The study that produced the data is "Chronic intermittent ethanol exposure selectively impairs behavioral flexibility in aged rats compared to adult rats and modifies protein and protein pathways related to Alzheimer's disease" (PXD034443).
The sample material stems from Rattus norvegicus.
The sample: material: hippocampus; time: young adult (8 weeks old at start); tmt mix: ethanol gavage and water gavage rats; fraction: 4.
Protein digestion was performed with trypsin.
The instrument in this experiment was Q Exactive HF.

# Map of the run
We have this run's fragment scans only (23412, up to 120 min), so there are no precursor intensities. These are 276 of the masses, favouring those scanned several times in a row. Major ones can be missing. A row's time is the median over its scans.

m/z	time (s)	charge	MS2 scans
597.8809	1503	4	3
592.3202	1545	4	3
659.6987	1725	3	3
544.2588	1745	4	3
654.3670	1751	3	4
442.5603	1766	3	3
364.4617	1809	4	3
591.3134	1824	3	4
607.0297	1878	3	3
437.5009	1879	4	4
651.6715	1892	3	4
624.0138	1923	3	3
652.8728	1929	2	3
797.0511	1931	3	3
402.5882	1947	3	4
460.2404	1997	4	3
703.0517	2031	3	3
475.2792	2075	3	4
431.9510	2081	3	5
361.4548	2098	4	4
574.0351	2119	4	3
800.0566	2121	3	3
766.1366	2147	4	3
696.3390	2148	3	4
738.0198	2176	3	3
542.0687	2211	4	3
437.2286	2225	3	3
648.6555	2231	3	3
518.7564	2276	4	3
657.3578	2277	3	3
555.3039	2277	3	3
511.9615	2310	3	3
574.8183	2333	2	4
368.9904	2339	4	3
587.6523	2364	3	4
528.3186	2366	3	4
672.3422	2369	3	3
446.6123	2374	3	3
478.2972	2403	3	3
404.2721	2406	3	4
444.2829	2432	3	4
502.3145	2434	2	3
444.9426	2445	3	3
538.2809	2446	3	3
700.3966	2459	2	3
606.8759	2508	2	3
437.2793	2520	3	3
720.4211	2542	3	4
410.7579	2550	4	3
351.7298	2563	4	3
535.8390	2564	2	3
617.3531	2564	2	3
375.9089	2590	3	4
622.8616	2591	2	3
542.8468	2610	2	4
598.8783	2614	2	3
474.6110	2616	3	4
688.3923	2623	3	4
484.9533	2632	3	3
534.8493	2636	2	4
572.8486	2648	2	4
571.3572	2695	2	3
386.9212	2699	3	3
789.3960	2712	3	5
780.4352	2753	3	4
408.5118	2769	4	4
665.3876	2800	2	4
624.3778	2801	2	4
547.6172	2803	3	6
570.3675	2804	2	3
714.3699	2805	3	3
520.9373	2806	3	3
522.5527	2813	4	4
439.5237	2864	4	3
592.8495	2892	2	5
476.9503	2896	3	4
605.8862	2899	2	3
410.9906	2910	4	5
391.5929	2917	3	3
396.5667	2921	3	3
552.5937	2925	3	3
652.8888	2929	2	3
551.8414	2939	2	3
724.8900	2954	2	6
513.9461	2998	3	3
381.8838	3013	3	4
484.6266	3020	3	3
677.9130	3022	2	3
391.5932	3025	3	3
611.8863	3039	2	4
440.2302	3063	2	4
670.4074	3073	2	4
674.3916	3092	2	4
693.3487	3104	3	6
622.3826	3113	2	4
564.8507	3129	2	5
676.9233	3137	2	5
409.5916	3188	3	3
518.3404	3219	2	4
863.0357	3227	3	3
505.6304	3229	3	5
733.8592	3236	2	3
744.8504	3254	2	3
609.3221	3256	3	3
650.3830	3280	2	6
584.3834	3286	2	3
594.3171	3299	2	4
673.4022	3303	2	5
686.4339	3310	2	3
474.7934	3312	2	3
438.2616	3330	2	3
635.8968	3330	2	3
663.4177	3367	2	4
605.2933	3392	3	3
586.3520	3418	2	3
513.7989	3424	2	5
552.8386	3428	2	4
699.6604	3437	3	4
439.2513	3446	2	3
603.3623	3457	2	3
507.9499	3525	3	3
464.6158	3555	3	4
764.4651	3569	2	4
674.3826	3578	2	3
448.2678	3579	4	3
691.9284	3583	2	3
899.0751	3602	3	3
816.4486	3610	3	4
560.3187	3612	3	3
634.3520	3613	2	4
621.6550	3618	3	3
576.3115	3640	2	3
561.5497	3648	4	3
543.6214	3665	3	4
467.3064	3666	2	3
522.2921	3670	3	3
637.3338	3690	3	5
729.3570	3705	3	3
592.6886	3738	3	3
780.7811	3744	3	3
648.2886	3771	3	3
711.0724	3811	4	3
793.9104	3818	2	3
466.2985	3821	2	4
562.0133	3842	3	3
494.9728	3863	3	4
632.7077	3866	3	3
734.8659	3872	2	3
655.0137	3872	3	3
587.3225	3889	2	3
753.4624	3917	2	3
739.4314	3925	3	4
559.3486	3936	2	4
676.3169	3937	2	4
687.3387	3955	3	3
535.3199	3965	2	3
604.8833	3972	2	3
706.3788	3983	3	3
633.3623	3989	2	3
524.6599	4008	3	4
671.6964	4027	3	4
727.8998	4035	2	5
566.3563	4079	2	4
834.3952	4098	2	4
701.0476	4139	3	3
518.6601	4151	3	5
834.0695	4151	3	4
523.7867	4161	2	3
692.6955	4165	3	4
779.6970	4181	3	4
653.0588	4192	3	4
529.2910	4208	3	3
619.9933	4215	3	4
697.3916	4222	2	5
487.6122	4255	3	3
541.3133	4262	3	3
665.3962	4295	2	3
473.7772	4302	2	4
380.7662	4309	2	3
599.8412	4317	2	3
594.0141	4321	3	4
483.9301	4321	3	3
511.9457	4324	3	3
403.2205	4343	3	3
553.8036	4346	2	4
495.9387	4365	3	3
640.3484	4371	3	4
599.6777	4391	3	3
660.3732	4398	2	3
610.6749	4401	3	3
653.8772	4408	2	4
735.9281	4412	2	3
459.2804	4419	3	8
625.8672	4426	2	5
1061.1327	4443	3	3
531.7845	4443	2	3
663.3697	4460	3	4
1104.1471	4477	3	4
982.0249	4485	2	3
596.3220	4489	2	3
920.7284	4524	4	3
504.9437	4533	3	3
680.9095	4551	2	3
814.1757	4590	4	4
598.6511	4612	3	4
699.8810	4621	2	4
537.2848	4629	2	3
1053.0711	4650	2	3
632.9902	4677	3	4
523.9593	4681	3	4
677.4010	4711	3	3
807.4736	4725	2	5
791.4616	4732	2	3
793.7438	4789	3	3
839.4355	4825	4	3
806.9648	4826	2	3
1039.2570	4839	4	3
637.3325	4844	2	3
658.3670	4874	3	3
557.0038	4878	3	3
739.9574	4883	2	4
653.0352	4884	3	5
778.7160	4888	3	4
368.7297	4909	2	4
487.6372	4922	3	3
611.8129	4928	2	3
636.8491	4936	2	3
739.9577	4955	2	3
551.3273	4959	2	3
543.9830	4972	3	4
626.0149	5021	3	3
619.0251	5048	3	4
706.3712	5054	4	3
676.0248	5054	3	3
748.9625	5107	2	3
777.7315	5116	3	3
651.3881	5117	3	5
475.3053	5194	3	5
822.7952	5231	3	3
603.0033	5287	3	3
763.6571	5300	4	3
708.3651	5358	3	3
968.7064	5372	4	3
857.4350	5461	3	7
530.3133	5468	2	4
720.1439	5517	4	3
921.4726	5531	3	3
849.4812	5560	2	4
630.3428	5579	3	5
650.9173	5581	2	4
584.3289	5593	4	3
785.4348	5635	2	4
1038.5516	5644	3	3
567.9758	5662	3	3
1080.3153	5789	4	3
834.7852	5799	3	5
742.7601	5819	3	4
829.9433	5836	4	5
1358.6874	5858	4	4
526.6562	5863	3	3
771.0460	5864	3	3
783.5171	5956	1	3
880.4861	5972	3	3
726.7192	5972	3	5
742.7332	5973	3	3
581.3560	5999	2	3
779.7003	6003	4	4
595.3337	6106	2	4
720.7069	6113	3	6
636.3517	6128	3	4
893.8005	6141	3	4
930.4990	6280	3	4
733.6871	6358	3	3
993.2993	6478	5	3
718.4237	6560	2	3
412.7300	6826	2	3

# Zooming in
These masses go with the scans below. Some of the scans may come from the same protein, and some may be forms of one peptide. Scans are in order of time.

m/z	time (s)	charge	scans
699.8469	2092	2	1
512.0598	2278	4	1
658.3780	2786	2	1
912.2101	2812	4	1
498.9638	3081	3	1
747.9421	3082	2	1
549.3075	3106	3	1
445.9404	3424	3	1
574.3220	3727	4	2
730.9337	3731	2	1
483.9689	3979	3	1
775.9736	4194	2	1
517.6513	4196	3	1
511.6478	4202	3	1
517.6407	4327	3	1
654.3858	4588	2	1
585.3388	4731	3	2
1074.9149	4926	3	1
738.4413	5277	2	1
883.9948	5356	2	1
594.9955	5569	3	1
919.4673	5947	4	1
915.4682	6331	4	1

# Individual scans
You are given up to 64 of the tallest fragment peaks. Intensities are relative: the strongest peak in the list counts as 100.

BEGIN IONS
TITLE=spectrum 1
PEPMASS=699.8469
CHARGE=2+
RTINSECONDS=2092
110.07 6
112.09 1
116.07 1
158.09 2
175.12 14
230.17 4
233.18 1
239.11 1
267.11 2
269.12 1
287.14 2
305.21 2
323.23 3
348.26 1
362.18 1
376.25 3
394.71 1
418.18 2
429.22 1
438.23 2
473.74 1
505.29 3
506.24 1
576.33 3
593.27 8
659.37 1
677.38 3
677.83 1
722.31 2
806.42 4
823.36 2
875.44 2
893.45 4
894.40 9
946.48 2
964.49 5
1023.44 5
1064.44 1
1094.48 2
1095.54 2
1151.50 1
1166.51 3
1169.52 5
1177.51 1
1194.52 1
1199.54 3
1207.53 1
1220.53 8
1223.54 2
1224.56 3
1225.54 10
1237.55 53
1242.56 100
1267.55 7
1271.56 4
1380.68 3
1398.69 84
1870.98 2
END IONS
Peak labels: y_1+ = 175.12, y_4+ = 506.24, y_5+ = 593.27, y_6+ = 722.31, y_7+ = 823.36, y_8+ = 894.40, y_9+ = 1023.44, b_1+ = 376.25, b_2+ = 505.29, b_3+ = 576.33, b_4+ = 677.38, b_5+ = 806.42, b_6+ = 893.45, b_7+ = 964.49, b_8+ = 1095.54, y_1-NH3+ = 158.09, y_2-NH3+ = 287.14, y_3-NH3+ = 418.18, b_4-H2O+ = 659.37, b_6-H2O+ = 875.44, b_7-H2O+ = 946.48, a_1+ = 348.26, precursor+ = 1398.69, Imm-R-NH3 = 112.09, intact tag = 305.21
Candidate sequences:
- (+304.21)-AEATESAMER: 99%

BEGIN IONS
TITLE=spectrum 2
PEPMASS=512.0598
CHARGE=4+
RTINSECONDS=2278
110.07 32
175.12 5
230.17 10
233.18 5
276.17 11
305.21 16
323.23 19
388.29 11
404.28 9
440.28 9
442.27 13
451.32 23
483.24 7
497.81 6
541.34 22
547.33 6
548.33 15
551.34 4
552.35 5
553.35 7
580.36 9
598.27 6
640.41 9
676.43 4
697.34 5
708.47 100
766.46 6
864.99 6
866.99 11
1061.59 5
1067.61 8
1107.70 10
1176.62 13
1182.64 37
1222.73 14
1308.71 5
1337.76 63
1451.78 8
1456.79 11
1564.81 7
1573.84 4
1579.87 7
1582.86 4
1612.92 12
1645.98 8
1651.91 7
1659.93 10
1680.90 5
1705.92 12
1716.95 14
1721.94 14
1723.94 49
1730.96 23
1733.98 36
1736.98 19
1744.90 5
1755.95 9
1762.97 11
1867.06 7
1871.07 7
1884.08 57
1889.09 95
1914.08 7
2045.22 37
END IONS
Peak labels: y_1+ = 451.32, y_9+ = 1308.71, b_6+ = 1222.73, precursor+ = 2045.22, intact tag = 305.21
Candidate sequences:
- (+304.21)-K(+304.21)EGVEASERK(+304.21): 45%

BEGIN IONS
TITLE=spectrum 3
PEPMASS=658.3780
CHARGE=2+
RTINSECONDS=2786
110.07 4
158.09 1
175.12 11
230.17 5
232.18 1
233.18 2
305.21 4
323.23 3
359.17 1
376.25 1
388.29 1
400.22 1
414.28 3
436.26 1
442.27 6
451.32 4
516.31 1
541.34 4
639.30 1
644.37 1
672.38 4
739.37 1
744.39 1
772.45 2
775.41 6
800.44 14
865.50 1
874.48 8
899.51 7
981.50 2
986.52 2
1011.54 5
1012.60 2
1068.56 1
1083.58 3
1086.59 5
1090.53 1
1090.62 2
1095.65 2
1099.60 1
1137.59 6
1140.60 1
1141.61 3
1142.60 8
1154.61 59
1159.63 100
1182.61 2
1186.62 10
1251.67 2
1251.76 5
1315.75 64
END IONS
Peak labels: y_1+ = 175.12, y_4+ = 516.31, y_5+ = 644.37, y_6+ = 775.41, y_7+ = 874.48, b_1+ = 442.27, b_2+ = 541.34, b_3+ = 672.38, b_4+ = 800.44, b_5+ = 899.51, b_6+ = 1012.60, y_1-NH3+ = 158.09, y_3-NH3+ = 400.22, a_1+ = 414.28, a_4+ = 772.45, precursor+ = 1315.75, Imm-H = 110.07, intact tag = 305.21
Candidate sequences:
- (+304.21)-HVMQVLER: 99%

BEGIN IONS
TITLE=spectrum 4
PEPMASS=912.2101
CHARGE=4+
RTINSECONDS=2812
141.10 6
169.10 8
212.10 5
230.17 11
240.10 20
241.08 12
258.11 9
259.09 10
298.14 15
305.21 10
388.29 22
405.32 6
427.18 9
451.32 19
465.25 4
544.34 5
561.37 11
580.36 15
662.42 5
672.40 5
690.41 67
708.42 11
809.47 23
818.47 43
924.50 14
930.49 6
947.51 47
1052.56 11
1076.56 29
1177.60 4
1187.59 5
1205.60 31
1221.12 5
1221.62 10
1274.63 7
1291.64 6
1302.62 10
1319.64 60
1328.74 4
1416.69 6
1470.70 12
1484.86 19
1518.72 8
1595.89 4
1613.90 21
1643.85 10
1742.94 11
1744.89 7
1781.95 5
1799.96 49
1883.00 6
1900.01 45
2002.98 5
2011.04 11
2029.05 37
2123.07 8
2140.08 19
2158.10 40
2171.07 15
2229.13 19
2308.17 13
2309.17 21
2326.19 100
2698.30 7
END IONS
Peak labels: y_1+ = 451.32, y_2+ = 580.36, y_3+ = 708.42, y_4+ = 809.47, y_5+ = 924.50, y_6+ = 1052.56, y_7+ = 1484.86, y_8+ = 1613.90, y_9+ = 1742.94, y_10+ = 1799.96, y_16++ = 1221.12, b_2+ = 258.11, b_3+ = 690.41, b_4+ = 818.47, b_5+ = 947.51, b_6+ = 1076.56, b_7+ = 1205.60, b_8+ = 1319.64, b_9+ = 1416.69, y_8-H2O+ = 1595.89, y_10-H2O+ = 1781.95, y_11-H2O+ = 1883.00, y_15-H2O+ = 2309.17, b_2-H2O+ = 240.10, b_2-NH3+ = 241.08, b_3-H2O+ = 672.40, b_5-NH3+ = 930.49, b_5-H2O++ = 465.25, b_7-H2O+ = 1187.59, b_8-NH3+ = 1302.62, b_10-NH3+ = 1470.70, a_3+ = 662.42, a_7+ = 1177.60, a_8+ = 1291.64, internal PA-CO = 141.10, internal PA = 169.10, internal NP = 212.10, internal EE = 259.09, internal PAE = 298.14, internal PAEE = 427.18, internal QK(+304.21) = 561.37, intact tag = 305.21, y_16++ 13C = 1221.62
Candidate sequences:
- (+42.01)-SQK(+304.21)QEEENPAEETGEEK(+304.21)QDTQEK(+304.21): 99%

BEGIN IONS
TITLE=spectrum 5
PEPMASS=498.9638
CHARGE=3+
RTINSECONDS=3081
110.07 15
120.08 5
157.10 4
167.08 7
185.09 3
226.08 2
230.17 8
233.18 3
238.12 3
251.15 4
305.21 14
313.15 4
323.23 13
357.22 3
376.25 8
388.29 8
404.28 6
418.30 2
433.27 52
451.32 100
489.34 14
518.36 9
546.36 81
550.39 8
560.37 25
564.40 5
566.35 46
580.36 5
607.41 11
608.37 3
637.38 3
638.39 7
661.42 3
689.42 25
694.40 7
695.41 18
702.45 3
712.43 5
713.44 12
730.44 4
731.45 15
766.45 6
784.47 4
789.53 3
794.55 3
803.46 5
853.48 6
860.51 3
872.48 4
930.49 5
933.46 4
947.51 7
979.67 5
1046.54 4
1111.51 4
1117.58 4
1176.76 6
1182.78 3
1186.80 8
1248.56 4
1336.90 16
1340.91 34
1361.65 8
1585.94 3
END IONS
Peak labels: y_1+ = 451.32, y_2+ = 566.35, y_3+ = 637.38, y_4+ = 694.40, b_1+ = 433.27, b_2+ = 546.36, b_4+ = 730.44, b_4-H2O+ = 712.43, a_2+ = 518.36, a_4+ = 702.45, internal PS-CO = 157.10, internal PS-H2O = 167.08, internal PS = 185.09, internal PSAG = 313.15, intact tag = 305.21
Candidate sequences:
- (+304.21)-QLPSAGADK(+304.21): 99%

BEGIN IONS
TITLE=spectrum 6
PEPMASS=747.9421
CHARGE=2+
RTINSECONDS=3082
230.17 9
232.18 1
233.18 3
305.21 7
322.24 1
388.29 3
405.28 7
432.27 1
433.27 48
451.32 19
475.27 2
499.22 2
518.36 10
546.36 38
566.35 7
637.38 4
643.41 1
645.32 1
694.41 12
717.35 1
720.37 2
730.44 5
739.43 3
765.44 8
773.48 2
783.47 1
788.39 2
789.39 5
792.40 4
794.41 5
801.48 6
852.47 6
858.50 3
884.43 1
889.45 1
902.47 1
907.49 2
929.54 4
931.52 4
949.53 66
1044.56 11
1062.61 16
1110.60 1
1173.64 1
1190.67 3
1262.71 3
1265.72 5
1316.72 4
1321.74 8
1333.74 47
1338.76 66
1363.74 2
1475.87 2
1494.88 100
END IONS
The same neutral mass as scan 5, at another charge and at about the same time. The peaks in common include that scan's b_1+, b_2+, b_4+, y_1+, y_2+, y_3+ and y_4+.
Peak labels: y_1+ = 451.32, y_2+ = 566.35, y_3+ = 637.38, y_4+ = 694.41, y_5+ = 765.44, y_6+ = 852.47, y_7+ = 949.53, y_7++ = 475.27, y_8+ = 1062.61, b_1+ = 433.27, b_2+ = 546.36, b_3+ = 643.41, b_4+ = 730.44, b_5+ = 801.48, b_6+ = 858.50, b_7+ = 929.54, b_8+ = 1044.56, y_7-H2O+ = 931.52, b_5-H2O+ = 783.47, a_1+ = 405.28, a_2+ = 518.36, a_5+ = 773.48, precursor-NH3++ = 739.43, precursor+ = 1494.88, internal PSAGAD = 499.22, intact tag = 305.21
Candidate sequences:
- (+304.21)-QLPSAGADK(+304.21): 99%

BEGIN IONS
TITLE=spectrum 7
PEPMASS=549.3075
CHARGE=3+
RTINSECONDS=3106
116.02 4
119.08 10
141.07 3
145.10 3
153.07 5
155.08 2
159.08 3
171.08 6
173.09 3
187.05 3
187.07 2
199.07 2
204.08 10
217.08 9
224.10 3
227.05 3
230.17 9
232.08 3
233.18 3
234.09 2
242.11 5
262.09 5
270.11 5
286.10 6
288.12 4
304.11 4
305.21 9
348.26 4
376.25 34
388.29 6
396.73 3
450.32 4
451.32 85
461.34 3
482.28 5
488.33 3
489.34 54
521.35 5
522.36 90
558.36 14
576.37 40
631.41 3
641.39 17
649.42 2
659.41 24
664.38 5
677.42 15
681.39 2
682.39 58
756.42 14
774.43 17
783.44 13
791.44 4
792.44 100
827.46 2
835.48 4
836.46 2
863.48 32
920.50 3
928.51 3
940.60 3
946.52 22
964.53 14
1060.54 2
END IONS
Peak labels: y_1+ = 451.32, y_2+ = 522.36, y_3+ = 682.39, y_4+ = 783.44, b_1+ = 376.25, b_2+ = 489.34, b_3+ = 576.37, b_4+ = 677.42, b_5+ = 792.44, b_6+ = 863.48, b_7+ = 964.53, y_3-H2O+ = 664.38, y_5-H2O+ = 836.46, b_3-H2O+ = 558.36, b_4-H2O+ = 659.41, b_5-H2O+ = 774.43, b_7-H2O+ = 946.52, a_1+ = 348.26, a_2+ = 461.34, a_4+ = 649.42, a_6+ = 835.48, internal AT-CO = 145.10, internal AT-H2O = 155.08, internal DA-CO = 159.08, internal AT = 173.09, internal DA = 187.07, internal TD-H2O = 199.07, internal C(+57.02)A-CO = 204.08, internal TD = 217.08, internal C(+57.02)A = 232.08, internal TC(+57.02)-CO = 234.09, internal TC(+57.02) = 262.09, internal TDA-H2O = 270.11, internal STD-H2O = 286.10, internal TDA = 288.12, internal STD = 304.11, intact tag = 305.21
Candidate sequences:
- (+304.21)-ALSTDATC(+57.02)AK(+304.21): 99%

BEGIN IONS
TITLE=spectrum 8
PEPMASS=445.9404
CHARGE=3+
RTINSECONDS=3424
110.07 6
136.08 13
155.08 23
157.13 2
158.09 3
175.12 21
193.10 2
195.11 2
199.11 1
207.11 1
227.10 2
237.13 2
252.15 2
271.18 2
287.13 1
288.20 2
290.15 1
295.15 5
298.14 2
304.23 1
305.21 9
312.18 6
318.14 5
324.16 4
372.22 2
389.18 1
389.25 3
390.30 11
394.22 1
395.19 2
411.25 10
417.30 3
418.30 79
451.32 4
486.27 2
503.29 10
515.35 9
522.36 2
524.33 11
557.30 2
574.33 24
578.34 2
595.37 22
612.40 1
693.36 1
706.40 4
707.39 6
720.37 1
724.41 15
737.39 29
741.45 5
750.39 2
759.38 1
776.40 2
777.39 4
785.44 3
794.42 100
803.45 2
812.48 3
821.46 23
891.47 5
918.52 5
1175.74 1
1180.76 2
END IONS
Peak labels: y_1+ = 175.12, y_2+ = 312.18, y_3+ = 411.25, y_4+ = 524.33, y_5+ = 595.37, y_6+ = 724.41, y_7+ = 821.46, y_8+ = 918.52, b_1+ = 418.30, b_2+ = 515.35, b_3+ = 612.40, b_4+ = 741.45, b_5+ = 812.48, y_1-NH3+ = 158.09, y_2-NH3+ = 295.15, y_3-NH3+ = 394.22, y_5-NH3+ = 578.34, y_6-H2O+ = 706.40, y_6-NH3+ = 707.39, y_7-H2O+ = 803.45, a_1+ = 390.30, internal PP = 195.11, internal PE-CO = 199.11, internal PE = 227.10, internal VH = 237.13, internal PEA = 298.14, internal PPE = 324.16, internal PPEA = 395.19, Imm-H = 110.07, intact tag = 305.21
Candidate sequences:
- (+304.21)-LPPEALVHR: 99%

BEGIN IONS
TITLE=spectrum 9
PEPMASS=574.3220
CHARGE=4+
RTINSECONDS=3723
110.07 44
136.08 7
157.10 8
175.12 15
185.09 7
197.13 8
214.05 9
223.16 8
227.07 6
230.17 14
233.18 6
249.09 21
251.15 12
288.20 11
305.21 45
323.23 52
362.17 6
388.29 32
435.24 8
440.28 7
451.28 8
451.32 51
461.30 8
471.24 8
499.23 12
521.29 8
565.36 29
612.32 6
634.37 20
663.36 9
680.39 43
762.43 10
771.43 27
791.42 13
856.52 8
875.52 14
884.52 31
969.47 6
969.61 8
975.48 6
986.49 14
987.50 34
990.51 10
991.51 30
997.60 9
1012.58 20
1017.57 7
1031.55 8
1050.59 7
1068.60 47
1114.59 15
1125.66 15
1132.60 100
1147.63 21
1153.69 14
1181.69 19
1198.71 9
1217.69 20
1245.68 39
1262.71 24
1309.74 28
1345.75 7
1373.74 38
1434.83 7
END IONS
Peak labels: y_1+ = 451.32, y_2+ = 565.36, y_3+ = 680.39, b_6+ = 1017.57, b_7+ = 1132.60, b_8+ = 1245.68, b_9+ = 1373.74, y_3-NH3+ = 663.36, y_4-NH3+ = 791.42, b_7-CH4SO+ = 1068.60, b_7-H2O+ = 1114.59, b_8-CH4SO+ = 1181.69, b_9-CH4SO+ = 1309.74, a_8+ = 1217.69, a_9+ = 1345.75, precursor++ = 1147.63, Imm-H = 110.07, intact tag = 305.21
Candidate sequences:
- (+304.21)-TM(+15.99)LHLTDIQLQDNK(+304.21): 99%

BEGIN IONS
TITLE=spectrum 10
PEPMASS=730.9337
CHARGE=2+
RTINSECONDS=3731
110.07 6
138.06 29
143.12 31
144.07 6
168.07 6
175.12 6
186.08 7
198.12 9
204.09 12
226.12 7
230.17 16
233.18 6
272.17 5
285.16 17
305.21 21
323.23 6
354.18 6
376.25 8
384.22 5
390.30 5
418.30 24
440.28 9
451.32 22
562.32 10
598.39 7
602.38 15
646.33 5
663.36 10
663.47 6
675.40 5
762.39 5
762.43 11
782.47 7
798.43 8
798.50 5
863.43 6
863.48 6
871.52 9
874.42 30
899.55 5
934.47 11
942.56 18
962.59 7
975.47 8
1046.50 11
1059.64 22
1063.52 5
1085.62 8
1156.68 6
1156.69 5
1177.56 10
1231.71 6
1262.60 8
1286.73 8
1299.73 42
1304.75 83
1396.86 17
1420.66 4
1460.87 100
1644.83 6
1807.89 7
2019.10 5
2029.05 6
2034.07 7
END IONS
Peak labels: y_1+ = 451.32, y_2+ = 598.39, y_4+ = 798.50, y_5+ = 899.55, y_7+ = 1085.62, b_1+ = 376.25, b_3+ = 562.32, b_4+ = 663.36, b_5+ = 762.43, b_6+ = 863.48, precursor+ = 1460.87, intact tag = 305.21
Candidate sequences:
- (+304.21)-AGETVTFK(+304.21): 90%

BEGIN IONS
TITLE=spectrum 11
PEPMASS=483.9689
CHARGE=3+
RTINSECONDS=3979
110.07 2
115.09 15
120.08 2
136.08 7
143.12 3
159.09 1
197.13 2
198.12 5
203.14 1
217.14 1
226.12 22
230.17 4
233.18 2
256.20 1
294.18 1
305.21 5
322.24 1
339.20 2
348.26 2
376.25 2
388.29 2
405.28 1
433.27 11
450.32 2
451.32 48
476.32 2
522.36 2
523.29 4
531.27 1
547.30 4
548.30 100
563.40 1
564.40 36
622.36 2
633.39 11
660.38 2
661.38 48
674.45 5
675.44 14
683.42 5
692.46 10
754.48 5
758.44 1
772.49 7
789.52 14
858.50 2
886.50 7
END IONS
Peak labels: y_1+ = 451.32, y_2+ = 564.40, y_3+ = 692.46, y_4+ = 789.52, b_1+ = 433.27, b_2+ = 548.30, b_3+ = 661.38, b_4+ = 758.44, b_5+ = 886.50, y_3-H2O+ = 674.45, y_3-NH3+ = 675.44, y_4-NH3+ = 772.49, b_2-NH3+ = 531.27, a_1+ = 405.28, a_3+ = 633.39, a_5+ = 858.50, internal PQ-CO = 198.12, internal PQ = 226.12, internal LPQ = 339.20, intact tag = 305.21
Candidate sequences:
- (+304.21)-QDLPQIK(+304.21): 99%

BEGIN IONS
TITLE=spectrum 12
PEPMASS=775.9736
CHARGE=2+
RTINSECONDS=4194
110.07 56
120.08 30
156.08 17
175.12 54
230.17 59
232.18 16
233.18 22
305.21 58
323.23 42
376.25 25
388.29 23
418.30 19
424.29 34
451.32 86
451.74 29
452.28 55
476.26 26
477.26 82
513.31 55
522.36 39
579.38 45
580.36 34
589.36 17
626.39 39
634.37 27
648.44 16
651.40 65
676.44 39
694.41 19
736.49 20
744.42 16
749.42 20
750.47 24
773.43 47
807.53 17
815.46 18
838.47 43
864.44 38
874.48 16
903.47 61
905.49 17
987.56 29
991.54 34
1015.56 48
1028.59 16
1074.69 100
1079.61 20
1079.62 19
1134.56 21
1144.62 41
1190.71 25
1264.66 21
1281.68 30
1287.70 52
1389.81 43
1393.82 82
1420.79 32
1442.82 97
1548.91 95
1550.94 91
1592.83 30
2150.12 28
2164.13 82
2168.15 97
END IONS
Peak labels: y_1+ = 451.32, y_2+ = 522.36, y_4+ = 736.49, y_5+ = 807.53, y_8+ = 1074.69, b_2+ = 477.26, b_5+ = 744.42, b_6+ = 815.46, precursor+ = 1550.94, intact tag = 305.21
Candidate sequences:
- (+304.21)-GDPGLATIAK(+304.21): 90%

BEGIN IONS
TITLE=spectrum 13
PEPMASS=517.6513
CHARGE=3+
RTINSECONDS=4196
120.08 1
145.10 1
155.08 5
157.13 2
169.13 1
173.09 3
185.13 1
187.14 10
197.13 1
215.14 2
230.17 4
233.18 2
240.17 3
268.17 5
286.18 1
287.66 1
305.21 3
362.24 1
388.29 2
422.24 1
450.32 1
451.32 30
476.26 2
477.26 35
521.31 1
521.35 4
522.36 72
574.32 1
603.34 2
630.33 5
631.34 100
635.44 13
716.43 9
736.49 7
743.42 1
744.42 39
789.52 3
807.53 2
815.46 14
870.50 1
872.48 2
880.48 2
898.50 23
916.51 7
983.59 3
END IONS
The same neutral mass as scan 12, at another charge and at about the same time. Recurring here: scan 12's b_2+, b_5+, b_6+, y_1+, y_2+, y_4+ and y_5+.
Peak labels: y_1+ = 451.32, y_2+ = 522.36, y_3+ = 635.44, y_4+ = 736.49, y_5+ = 807.53, b_1+ = 362.24, b_2+ = 477.26, b_3+ = 574.32, b_4+ = 631.34, b_5+ = 744.42, b_6+ = 815.46, b_7+ = 916.51, y_5-H2O+ = 789.52, b_7-H2O+ = 898.50, a_4+ = 603.34, a_5+ = 716.43, internal AT-CO = 145.10, internal PG = 155.08, internal LA-CO = 157.13, internal AT = 173.09, internal LA = 185.13, internal TI-CO = 187.14, internal TI-H2O = 197.13, internal TI = 215.14, internal PGL = 268.17, internal LAT = 286.18, intact tag = 305.21
Candidate sequences:
- (+304.21)-GDPGLATIAK(+304.21): 99%

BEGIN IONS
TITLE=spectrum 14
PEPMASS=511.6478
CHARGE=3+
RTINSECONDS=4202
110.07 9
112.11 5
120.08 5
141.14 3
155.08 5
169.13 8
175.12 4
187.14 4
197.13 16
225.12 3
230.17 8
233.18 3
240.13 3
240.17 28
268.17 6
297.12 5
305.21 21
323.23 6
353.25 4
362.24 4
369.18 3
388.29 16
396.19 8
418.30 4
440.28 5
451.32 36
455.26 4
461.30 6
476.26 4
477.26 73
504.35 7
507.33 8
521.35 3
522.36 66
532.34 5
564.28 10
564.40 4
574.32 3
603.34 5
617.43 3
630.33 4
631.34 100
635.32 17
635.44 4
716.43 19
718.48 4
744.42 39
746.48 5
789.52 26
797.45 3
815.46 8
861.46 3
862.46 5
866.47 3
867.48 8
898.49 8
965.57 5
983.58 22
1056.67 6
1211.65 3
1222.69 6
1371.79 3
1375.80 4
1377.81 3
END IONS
Against scan 13, the neutral mass is about 18.01 Da lighter. Recurring here: that scan's b_2+, b_3+, b_4+, b_5+, b_6+, y_1+, y_2+ and y_3+. Moved by the same mass: that scan's b_7+ to 898.49, y_4+ to 718.48, y_5+ to 789.52.
Peak labels: y_1+ = 451.32, y_2+ = 522.36, y_3+ = 635.44, y_4+ = 718.48, y_5+ = 789.52, y_8+ = 1056.67, b_1+ = 362.24, b_2+ = 477.26, b_3+ = 574.32, b_4+ = 631.34, b_5+ = 744.42, b_6+ = 815.46, b_7+ = 898.49, y_2-H2O+ = 504.35, y_3-H2O+ = 617.43, b_6-H2O+ = 797.45, a_4+ = 603.34, a_5+ = 716.43, internal PG = 155.08, internal T(-18.01)I-CO = 169.13, internal T(-18.01)I = 197.13, internal PGL = 268.17, intact tag = 305.21
Candidate sequences:
- (+304.21)-GDPGLAT(-18.01)IAK(+304.21): 90%

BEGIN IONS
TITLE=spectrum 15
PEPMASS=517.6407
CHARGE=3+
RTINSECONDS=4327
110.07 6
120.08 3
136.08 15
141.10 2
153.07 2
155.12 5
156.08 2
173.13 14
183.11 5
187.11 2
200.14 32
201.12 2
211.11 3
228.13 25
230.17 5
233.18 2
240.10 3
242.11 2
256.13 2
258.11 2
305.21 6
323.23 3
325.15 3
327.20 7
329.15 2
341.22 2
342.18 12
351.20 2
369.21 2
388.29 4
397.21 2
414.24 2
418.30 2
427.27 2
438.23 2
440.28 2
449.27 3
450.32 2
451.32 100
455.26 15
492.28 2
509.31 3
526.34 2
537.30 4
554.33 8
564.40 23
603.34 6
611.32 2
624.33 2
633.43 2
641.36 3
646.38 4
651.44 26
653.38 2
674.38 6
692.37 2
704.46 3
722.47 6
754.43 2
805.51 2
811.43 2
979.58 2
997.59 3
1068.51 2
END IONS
Peak labels: y_1+ = 451.32, y_2+ = 564.40, y_3+ = 651.44, y_4+ = 722.47, y_7+ = 997.59, b_2+ = 228.13, b_3+ = 342.18, b_4+ = 455.26, b_5+ = 554.33, b_6+ = 641.36, y_3-H2O+ = 633.43, y_4-H2O+ = 704.46, y_5-H2O+ = 805.51, y_7-H2O+ = 979.58, b_2-NH3+ = 211.11, b_3-NH3+ = 325.15, b_4-NH3+ = 438.23, b_5-NH3+ = 537.30, b_6-NH3+ = 624.33, b_8-H2O+ = 811.43, a_2+ = 200.14, a_4+ = 427.27, a_5+ = 526.34, internal SI-CO = 173.13, internal SI-H2O = 183.11, internal VS = 187.11, internal SI = 201.12, internal NLV = 327.20, internal LNL = 341.22, internal NLVS = 414.24, internal LNLV = 440.28, intact tag = 305.21
Candidate sequences:
- NLNLVSSTASIK(+304.21): 99%

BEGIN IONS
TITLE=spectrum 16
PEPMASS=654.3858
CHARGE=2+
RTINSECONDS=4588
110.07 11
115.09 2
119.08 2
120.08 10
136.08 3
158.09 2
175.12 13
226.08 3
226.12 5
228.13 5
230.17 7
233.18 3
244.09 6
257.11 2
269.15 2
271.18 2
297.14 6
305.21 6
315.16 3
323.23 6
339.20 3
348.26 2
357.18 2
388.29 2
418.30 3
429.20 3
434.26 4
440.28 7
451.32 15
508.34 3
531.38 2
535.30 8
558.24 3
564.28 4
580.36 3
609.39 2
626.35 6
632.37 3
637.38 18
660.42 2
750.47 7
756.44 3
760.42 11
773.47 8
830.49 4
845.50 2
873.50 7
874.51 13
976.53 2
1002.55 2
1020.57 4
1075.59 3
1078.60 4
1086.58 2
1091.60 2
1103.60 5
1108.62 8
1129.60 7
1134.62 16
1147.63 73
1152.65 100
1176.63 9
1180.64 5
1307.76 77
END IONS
Peak labels: y_1+ = 175.12, y_6+ = 773.47, y_7+ = 874.51, b_1+ = 434.26, b_2+ = 535.30, b_4+ = 760.42, b_5+ = 873.50, b_6+ = 1020.57, y_1-NH3+ = 158.09, y_2-NH3+ = 271.18, y_6-NH3+ = 756.44, b_6-H2O+ = 1002.55, a_5+ = 845.50, precursor+ = 1307.76, Imm-F = 120.08, intact tag = 305.21
Candidate sequences:
- (+304.21)-ETPQLFLR: 99%

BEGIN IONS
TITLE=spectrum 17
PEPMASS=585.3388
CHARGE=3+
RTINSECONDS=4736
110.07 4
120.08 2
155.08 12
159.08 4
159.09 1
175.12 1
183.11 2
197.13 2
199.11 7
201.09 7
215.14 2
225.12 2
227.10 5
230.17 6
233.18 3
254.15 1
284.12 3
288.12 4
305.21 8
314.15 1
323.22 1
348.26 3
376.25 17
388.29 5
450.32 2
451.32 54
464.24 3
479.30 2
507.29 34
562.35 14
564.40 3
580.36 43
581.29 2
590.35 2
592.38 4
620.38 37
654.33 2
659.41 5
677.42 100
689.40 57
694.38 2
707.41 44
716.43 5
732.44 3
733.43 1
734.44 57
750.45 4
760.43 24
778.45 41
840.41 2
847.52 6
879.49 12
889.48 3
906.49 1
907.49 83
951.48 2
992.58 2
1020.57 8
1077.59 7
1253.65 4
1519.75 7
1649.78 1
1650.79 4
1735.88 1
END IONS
Peak labels: y_1+ = 451.32, y_2+ = 580.36, y_3+ = 677.42, y_4+ = 734.44, y_5+ = 847.52, b_1+ = 376.25, b_2+ = 507.29, b_3+ = 620.38, b_4+ = 707.41, b_5+ = 778.45, b_6+ = 907.49, b_7+ = 1020.57, b_8+ = 1077.59, y_2-H2O+ = 562.35, y_3-H2O+ = 659.41, y_4-H2O+ = 716.43, b_4-H2O+ = 689.40, b_5-H2O+ = 760.43, b_6-H2O+ = 889.48, a_1+ = 348.26, a_2+ = 479.30, a_3+ = 592.38, a_5+ = 750.45, a_6+ = 879.49, a_7+ = 992.58, internal GP = 155.08, internal SA = 159.08, internal PE-CO = 199.11, internal AE = 201.09, internal PE = 227.10, internal GPE = 284.12, internal SAE = 288.12, intact tag = 305.21
Candidate sequences:
- (+304.21)-AMLSAELGPEK(+304.21): 99%

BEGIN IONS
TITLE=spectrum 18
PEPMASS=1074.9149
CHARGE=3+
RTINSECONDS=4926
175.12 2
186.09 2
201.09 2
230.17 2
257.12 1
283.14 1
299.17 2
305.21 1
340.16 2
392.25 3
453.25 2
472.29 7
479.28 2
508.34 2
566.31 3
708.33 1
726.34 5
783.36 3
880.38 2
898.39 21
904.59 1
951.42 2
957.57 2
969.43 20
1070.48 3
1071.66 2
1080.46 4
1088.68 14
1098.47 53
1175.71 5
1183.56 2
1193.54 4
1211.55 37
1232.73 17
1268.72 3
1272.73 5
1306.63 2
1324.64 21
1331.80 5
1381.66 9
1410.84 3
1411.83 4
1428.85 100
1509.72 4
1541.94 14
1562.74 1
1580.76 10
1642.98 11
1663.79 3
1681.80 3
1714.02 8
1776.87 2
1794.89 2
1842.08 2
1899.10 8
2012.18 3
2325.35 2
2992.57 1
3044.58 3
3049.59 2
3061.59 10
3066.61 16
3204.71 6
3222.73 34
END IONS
Peak labels: y_1+ = 175.12, y_4+ = 472.29, y_5+ = 904.59, y_7+ = 1088.68, y_8+ = 1175.71, y_9+ = 1232.73, y_10+ = 1331.80, y_11+ = 1428.85, y_12+ = 1541.94, y_13+ = 1642.98, y_14+ = 1714.02, y_15+ = 1842.08, y_16+ = 1899.10, y_17+ = 2012.18, y_20+ = 2325.35, b_1+ = 392.25, b_2+ = 479.28, b_3+ = 566.31, b_4+ = 726.34, b_5+ = 783.36, b_6+ = 898.39, b_7+ = 969.43, b_8+ = 1098.47, b_9+ = 1211.55, b_10+ = 1324.64, b_11+ = 1381.66, b_12+ = 1509.72, b_13+ = 1580.76, b_14+ = 1681.80, b_15+ = 1794.89, y_7-NH3+ = 1071.66, y_11-H2O+ = 1410.84, y_11-NH3+ = 1411.83, b_4-H2O+ = 708.33, b_6-H2O+ = 880.38, b_7-H2O+ = 951.42, b_8-H2O+ = 1080.46, b_9-H2O+ = 1193.54, b_10-H2O+ = 1306.63, b_13-H2O+ = 1562.74, b_14-H2O+ = 1663.79, b_15-H2O+ = 1776.87, a_8+ = 1070.48, a_9+ = 1183.56, precursor+ = 3222.73, internal GQ = 186.09, internal AE = 201.09, internal GQA = 257.12, internal LGQ = 299.17, intact tag = 305.21
Candidate sequences:
- (+304.21)-SSSC(+57.02)GDAELLGQATLPVGSPSK(+304.21)PLSR: 99%

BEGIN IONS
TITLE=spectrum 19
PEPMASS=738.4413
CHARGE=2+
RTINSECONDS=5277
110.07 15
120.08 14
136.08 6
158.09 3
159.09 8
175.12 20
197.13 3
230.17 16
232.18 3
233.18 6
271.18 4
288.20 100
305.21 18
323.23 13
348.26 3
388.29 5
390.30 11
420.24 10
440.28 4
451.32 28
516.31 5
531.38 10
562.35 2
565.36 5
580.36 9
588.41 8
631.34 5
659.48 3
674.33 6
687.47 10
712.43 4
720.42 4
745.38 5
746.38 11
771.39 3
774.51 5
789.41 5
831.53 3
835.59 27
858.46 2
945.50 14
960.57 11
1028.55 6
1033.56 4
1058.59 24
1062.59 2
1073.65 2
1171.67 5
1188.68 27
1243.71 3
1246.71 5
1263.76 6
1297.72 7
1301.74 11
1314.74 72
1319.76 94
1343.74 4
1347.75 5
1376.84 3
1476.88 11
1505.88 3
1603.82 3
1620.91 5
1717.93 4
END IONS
Peak labels: y_1+ = 175.12, y_2+ = 288.20, y_4+ = 516.31, y_7+ = 789.41, y_9+ = 945.50, y_10+ = 1058.59, b_2+ = 531.38, b_3+ = 588.41, b_4+ = 687.47, b_5+ = 774.51, b_6+ = 831.53, b_7+ = 960.57, b_8+ = 1073.65, b_9+ = 1188.68, y_1-NH3+ = 158.09, y_2-NH3+ = 271.18, a_1+ = 390.30, a_4+ = 659.48, intact tag = 305.21
Candidate sequences:
- (+304.21)-IIGVSGEIDIR: 99%

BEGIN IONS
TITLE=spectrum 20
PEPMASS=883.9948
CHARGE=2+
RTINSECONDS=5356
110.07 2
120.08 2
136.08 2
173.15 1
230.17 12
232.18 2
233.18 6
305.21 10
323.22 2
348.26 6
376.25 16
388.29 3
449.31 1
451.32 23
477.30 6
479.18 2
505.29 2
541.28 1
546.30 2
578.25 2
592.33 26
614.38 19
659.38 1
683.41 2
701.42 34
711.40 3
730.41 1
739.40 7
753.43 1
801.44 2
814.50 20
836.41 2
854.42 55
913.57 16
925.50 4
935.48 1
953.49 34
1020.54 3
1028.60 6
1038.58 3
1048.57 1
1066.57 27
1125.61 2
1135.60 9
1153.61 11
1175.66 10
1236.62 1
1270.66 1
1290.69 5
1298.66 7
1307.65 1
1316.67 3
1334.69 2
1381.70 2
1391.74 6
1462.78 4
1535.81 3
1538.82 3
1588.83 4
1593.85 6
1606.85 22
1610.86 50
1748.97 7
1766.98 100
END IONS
Peak labels: y_1+ = 451.32, y_2+ = 614.38, y_3+ = 701.42, y_4+ = 814.50, y_5+ = 913.57, y_6+ = 1028.60, y_7+ = 1175.66, y_8+ = 1290.69, y_9+ = 1391.74, b_1+ = 376.25, b_2+ = 477.30, b_3+ = 592.33, b_4+ = 739.40, b_5+ = 854.42, b_6+ = 953.49, b_7+ = 1066.57, b_8+ = 1153.61, b_9+ = 1316.67, y_3-H2O+ = 683.41, b_5-H2O+ = 836.41, b_6-H2O+ = 935.48, b_7-H2O+ = 1048.57, b_8-H2O+ = 1135.60, b_9-H2O+ = 1298.66, a_1+ = 348.26, a_2+ = 449.31, a_4+ = 711.40, a_6+ = 925.50, a_7+ = 1038.58, a_8+ = 1125.61, precursor+ = 1766.98, internal TDFD = 479.18, Imm-F = 120.08, Imm-Y = 136.08, intact tag = 305.21
Candidate sequences:
- (+304.21)-ATDFDVLSYK(+304.21): 99%

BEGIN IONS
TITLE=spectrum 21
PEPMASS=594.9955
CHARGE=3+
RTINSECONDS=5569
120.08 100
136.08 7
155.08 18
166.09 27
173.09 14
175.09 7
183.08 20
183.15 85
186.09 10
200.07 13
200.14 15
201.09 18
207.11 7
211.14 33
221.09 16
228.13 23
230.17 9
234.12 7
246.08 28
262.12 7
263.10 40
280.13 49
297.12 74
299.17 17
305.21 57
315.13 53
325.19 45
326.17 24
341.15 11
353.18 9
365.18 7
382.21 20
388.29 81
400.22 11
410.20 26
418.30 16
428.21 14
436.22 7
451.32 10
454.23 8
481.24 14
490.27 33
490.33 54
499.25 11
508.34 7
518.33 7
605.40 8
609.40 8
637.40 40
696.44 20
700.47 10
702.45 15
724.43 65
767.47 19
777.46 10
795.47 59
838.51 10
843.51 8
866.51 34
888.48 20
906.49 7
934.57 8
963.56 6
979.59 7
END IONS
Peak labels: y_1+ = 166.09, y_2+ = 280.13, y_4+ = 490.27, y_6+ = 979.59, b_2+ = 201.09, b_3+ = 315.13, b_4+ = 428.21, b_5+ = 499.25, y_2-H2O+ = 262.12, y_2-NH3+ = 263.10, b_2-H2O+ = 183.08, b_3-H2O+ = 297.12, b_4-H2O+ = 410.20, b_5-H2O+ = 481.24, a_2+ = 173.09, a_4+ = 400.22, internal ANL = 299.17, internal PIN = 325.19, internal FGK(+304.21) = 637.40, internal GK(+304.21)PI = 700.47, internal SFGK(+304.21) = 724.43, Imm-F = 120.08, intact tag = 305.21
Candidate sequences:
- EANLAASFGK(+304.21)PINF: 99%

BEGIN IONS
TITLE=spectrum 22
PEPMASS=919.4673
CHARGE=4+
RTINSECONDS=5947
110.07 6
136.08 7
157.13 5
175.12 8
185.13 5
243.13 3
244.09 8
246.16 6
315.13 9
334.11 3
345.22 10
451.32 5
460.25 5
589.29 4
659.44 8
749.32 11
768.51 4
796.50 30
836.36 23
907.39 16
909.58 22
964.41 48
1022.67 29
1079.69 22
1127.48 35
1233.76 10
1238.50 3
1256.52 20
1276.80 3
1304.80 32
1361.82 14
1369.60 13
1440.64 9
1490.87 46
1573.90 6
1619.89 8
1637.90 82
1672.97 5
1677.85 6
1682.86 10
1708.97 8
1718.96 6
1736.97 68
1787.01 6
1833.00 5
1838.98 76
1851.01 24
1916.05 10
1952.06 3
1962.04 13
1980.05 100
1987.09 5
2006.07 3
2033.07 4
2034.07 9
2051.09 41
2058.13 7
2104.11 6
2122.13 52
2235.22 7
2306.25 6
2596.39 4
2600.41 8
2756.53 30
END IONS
Peak labels: y_1+ = 175.12, y_2+ = 246.16, y_3+ = 345.22, y_4+ = 460.25, y_5+ = 589.29, y_6+ = 749.32, y_7+ = 836.36, y_8+ = 907.39, y_9+ = 964.41, y_10+ = 1127.48, y_11+ = 1256.52, y_12+ = 1369.60, y_13+ = 1440.64, b_4+ = 659.44, b_5+ = 796.50, b_6+ = 909.58, b_7+ = 1022.67, b_8+ = 1079.69, b_10+ = 1233.76, b_11+ = 1304.80, b_12+ = 1361.82, b_13+ = 1490.87, b_14+ = 1637.90, b_15+ = 1736.97, b_16+ = 1851.01, b_17+ = 1980.05, b_18+ = 2051.09, b_19+ = 2122.13, b_20+ = 2235.22, b_21+ = 2306.25, y_11-H2O+ = 1238.50, b_14-CH4SO+ = 1573.90, b_14-H2O+ = 1619.89, b_15-CH4SO+ = 1672.97, b_15-H2O+ = 1718.96, b_16-CH4SO+ = 1787.01, b_16-H2O+ = 1833.00, b_17-CH4SO+ = 1916.05, b_17-H2O+ = 1962.04, b_18-CH4SO+ = 1987.09, b_18-H2O+ = 2033.07, b_18-NH3+ = 2034.07, b_19-CH4SO+ = 2058.13, b_19-H2O+ = 2104.11, a_5+ = 768.51, a_11+ = 1276.80, a_15+ = 1708.97, a_17+ = 1952.06, internal AL-CO = 157.13, internal AL = 185.13, internal LE = 243.13, internal NE = 244.09, internal NEA = 315.13, internal GEM(+15.99) = 334.11, Imm-H = 110.07, Imm-Y = 136.08
Candidate sequences:
- (+304.21)-ILGAHILGPGAGEM(+15.99)VNEAALALEYGASC(+57.02)EDVAR: 99%

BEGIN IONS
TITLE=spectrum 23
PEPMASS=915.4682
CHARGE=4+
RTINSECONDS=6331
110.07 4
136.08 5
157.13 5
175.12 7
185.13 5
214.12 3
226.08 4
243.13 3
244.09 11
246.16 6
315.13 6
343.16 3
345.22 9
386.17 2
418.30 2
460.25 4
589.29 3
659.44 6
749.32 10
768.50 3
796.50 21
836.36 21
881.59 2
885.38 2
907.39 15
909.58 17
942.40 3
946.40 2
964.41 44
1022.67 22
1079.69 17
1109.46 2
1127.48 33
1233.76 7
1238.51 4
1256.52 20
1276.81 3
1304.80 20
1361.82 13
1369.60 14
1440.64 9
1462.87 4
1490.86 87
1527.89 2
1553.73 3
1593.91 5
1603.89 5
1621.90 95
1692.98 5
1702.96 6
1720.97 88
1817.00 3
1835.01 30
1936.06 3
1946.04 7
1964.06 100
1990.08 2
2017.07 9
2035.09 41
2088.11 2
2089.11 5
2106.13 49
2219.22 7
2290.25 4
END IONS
Compared with scan 22, the neutral mass is about 16.00 Da lighter. Shared peaks include scan 22's y_6+, y_7+, y_8+, y_9+, y_10+, y_11+, y_12+ and y_13+. Shifted by that mass: that scan's b_14+ to 1621.90, b_15+ to 1720.97, b_16+ to 1835.01, b_17+ to 1964.06, b_18+ to 2035.09.
Peak labels: y_1+ = 175.12, y_2+ = 246.16, y_3+ = 345.22, y_4+ = 460.25, y_5+ = 589.29, y_6+ = 749.32, y_7+ = 836.36, y_8+ = 907.39, y_9+ = 964.41, y_10+ = 1127.48, y_11+ = 1256.52, y_12+ = 1369.60, y_13+ = 1440.64, y_14+ = 1553.73, b_1+ = 418.30, b_4+ = 659.44, b_5+ = 796.50, b_6+ = 909.58, b_7+ = 1022.67, b_8+ = 1079.69, b_10+ = 1233.76, b_11+ = 1304.80, b_12+ = 1361.82, b_13+ = 1490.86, b_14+ = 1621.90, b_15+ = 1720.97, b_16+ = 1835.01, b_17+ = 1964.06, b_18+ = 2035.09, b_19+ = 2106.13, b_20+ = 2219.22, b_21+ = 2290.25, y_9-H2O+ = 946.40, y_10-H2O+ = 1109.46, y_11-H2O+ = 1238.51, b_14-H2O+ = 1603.89, b_15-H2O+ = 1702.96, b_16-H2O+ = 1817.00, b_17-H2O+ = 1946.04, b_18-H2O+ = 2017.07, b_19-H2O+ = 2088.11, b_19-NH3+ = 2089.11, a_5+ = 768.50, a_6+ = 881.59, a_11+ = 1276.81, a_13+ = 1462.87, a_14+ = 1593.91, a_15+ = 1692.98, a_17+ = 1936.06, internal AL-CO = 157.13, internal AL = 185.13, internal VN = 214.12, internal NE-H2O = 226.08, internal LE = 243.13, internal NE = 244.09, internal NEA = 315.13, internal VNE = 343.16, internal NEAA = 386.17, Imm-H = 110.07, Imm-Y = 136.08
Candidate sequences:
- (+304.21)-ILGAHILGPGAGEMVNEAALALEYGASC(+57.02)EDVAR: 99%

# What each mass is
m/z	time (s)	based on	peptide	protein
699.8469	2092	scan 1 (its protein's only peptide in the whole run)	(+304.21)-AEATESAMER	Hnrnpa2b1 (rests on one peptide)
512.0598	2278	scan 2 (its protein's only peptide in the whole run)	(+304.21)-K(+304.21)EGVEASERK(+304.21) (only a guess)	Tmem178b, if the peptide is right (rests on one peptide)
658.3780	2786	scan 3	(+304.21)-HVMQVLER	Rmnd1
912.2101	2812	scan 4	(+42.01)-SQK(+304.21)QEEENPAEETGEEK(+304.21)QDTQEK(+304.21)	Ensa
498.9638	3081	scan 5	(+304.21)-QLPSAGADK(+304.21)	Ensa
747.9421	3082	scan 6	(+304.21)-QLPSAGADK(+304.21)	Ensa
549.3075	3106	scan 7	(+304.21)-ALSTDATC(+57.02)AK(+304.21)	Epha4
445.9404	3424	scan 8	(+304.21)-LPPEALVHR	Rin1
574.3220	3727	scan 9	(+304.21)-TM(+15.99)LHLTDIQLQDNK(+304.21)	Sacm1l
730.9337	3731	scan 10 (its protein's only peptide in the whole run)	(+304.21)-AGETVTFK(+304.21)	Itga1 (rests on one peptide)
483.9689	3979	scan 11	(+304.21)-QDLPQIK(+304.21)	Rmnd1
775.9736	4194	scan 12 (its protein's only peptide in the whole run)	(+304.21)-GDPGLATIAK(+304.21)	Gabra1 (rests on one peptide)
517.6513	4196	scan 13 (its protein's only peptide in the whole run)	(+304.21)-GDPGLATIAK(+304.21)	Gabra1 (rests on one peptide)
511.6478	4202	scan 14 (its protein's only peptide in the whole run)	(+304.21)-GDPGLAT(-18.01)IAK(+304.21)	Gabra1 (rests on one peptide)
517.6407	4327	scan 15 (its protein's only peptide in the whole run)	NLNLVSSTASIK(+304.21)	Arhgap35 (rests on one peptide)
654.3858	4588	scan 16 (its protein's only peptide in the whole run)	(+304.21)-ETPQLFLR	Krit1 (rests on one peptide)
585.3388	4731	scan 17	(+304.21)-AMLSAELGPEK(+304.21)	Rin1
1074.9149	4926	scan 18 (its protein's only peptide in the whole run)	(+304.21)-SSSC(+57.02)GDAELLGQATLPVGSPSK(+304.21)PLSR	C2cd2l (rests on one peptide)
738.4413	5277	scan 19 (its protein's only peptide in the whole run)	(+304.21)-IIGVSGEIDIR	Bltp3b (rests on one peptide)
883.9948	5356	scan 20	(+304.21)-ATDFDVLSYK(+304.21)	Sacm1l
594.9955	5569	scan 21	EANLAASFGK(+304.21)PINF	Dld
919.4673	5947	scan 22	(+304.21)-ILGAHILGPGAGEM(+15.99)VNEAALALEYGASC(+57.02)EDVAR	Dld
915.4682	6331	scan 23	(+304.21)-ILGAHILGPGAGEMVNEAALALEYGASC(+57.02)EDVAR	Dld

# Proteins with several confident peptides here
- Scans 3 and 11: 2 peptides of Required for meiotic nuclear division 1 homolog (Rmnd1, E9PU34). These scans cover residues 140-146 and 247-254 of its 450 residues.
- Scans 4, 5 and 6: 2 peptides of Alpha-endosulfine (Ensa, P60841). These scans cover residues 2-24 and 81-89 of its 121 residues.
- Scans 8 and 17: 2 peptides of Ras and Rab interactor 1 (Rin1, P97680). These scans cover residues 411-421 and 684-692 of its 774 residues.
- Scans 9 and 20: 2 peptides of Phosphatidylinositol-3-phosphatase SAC1 (Sacm1l, Q9ES21). These scans cover residues 92-101 and 103-116 of its 587 residues.
- Scans 21, 22 and 23: 2 peptides of Dihydrolipoyl dehydrogenase, mitochondrial (Dld, Q6P6R2). These scans cover residues 450-482 and 496-509 of its 509 residues.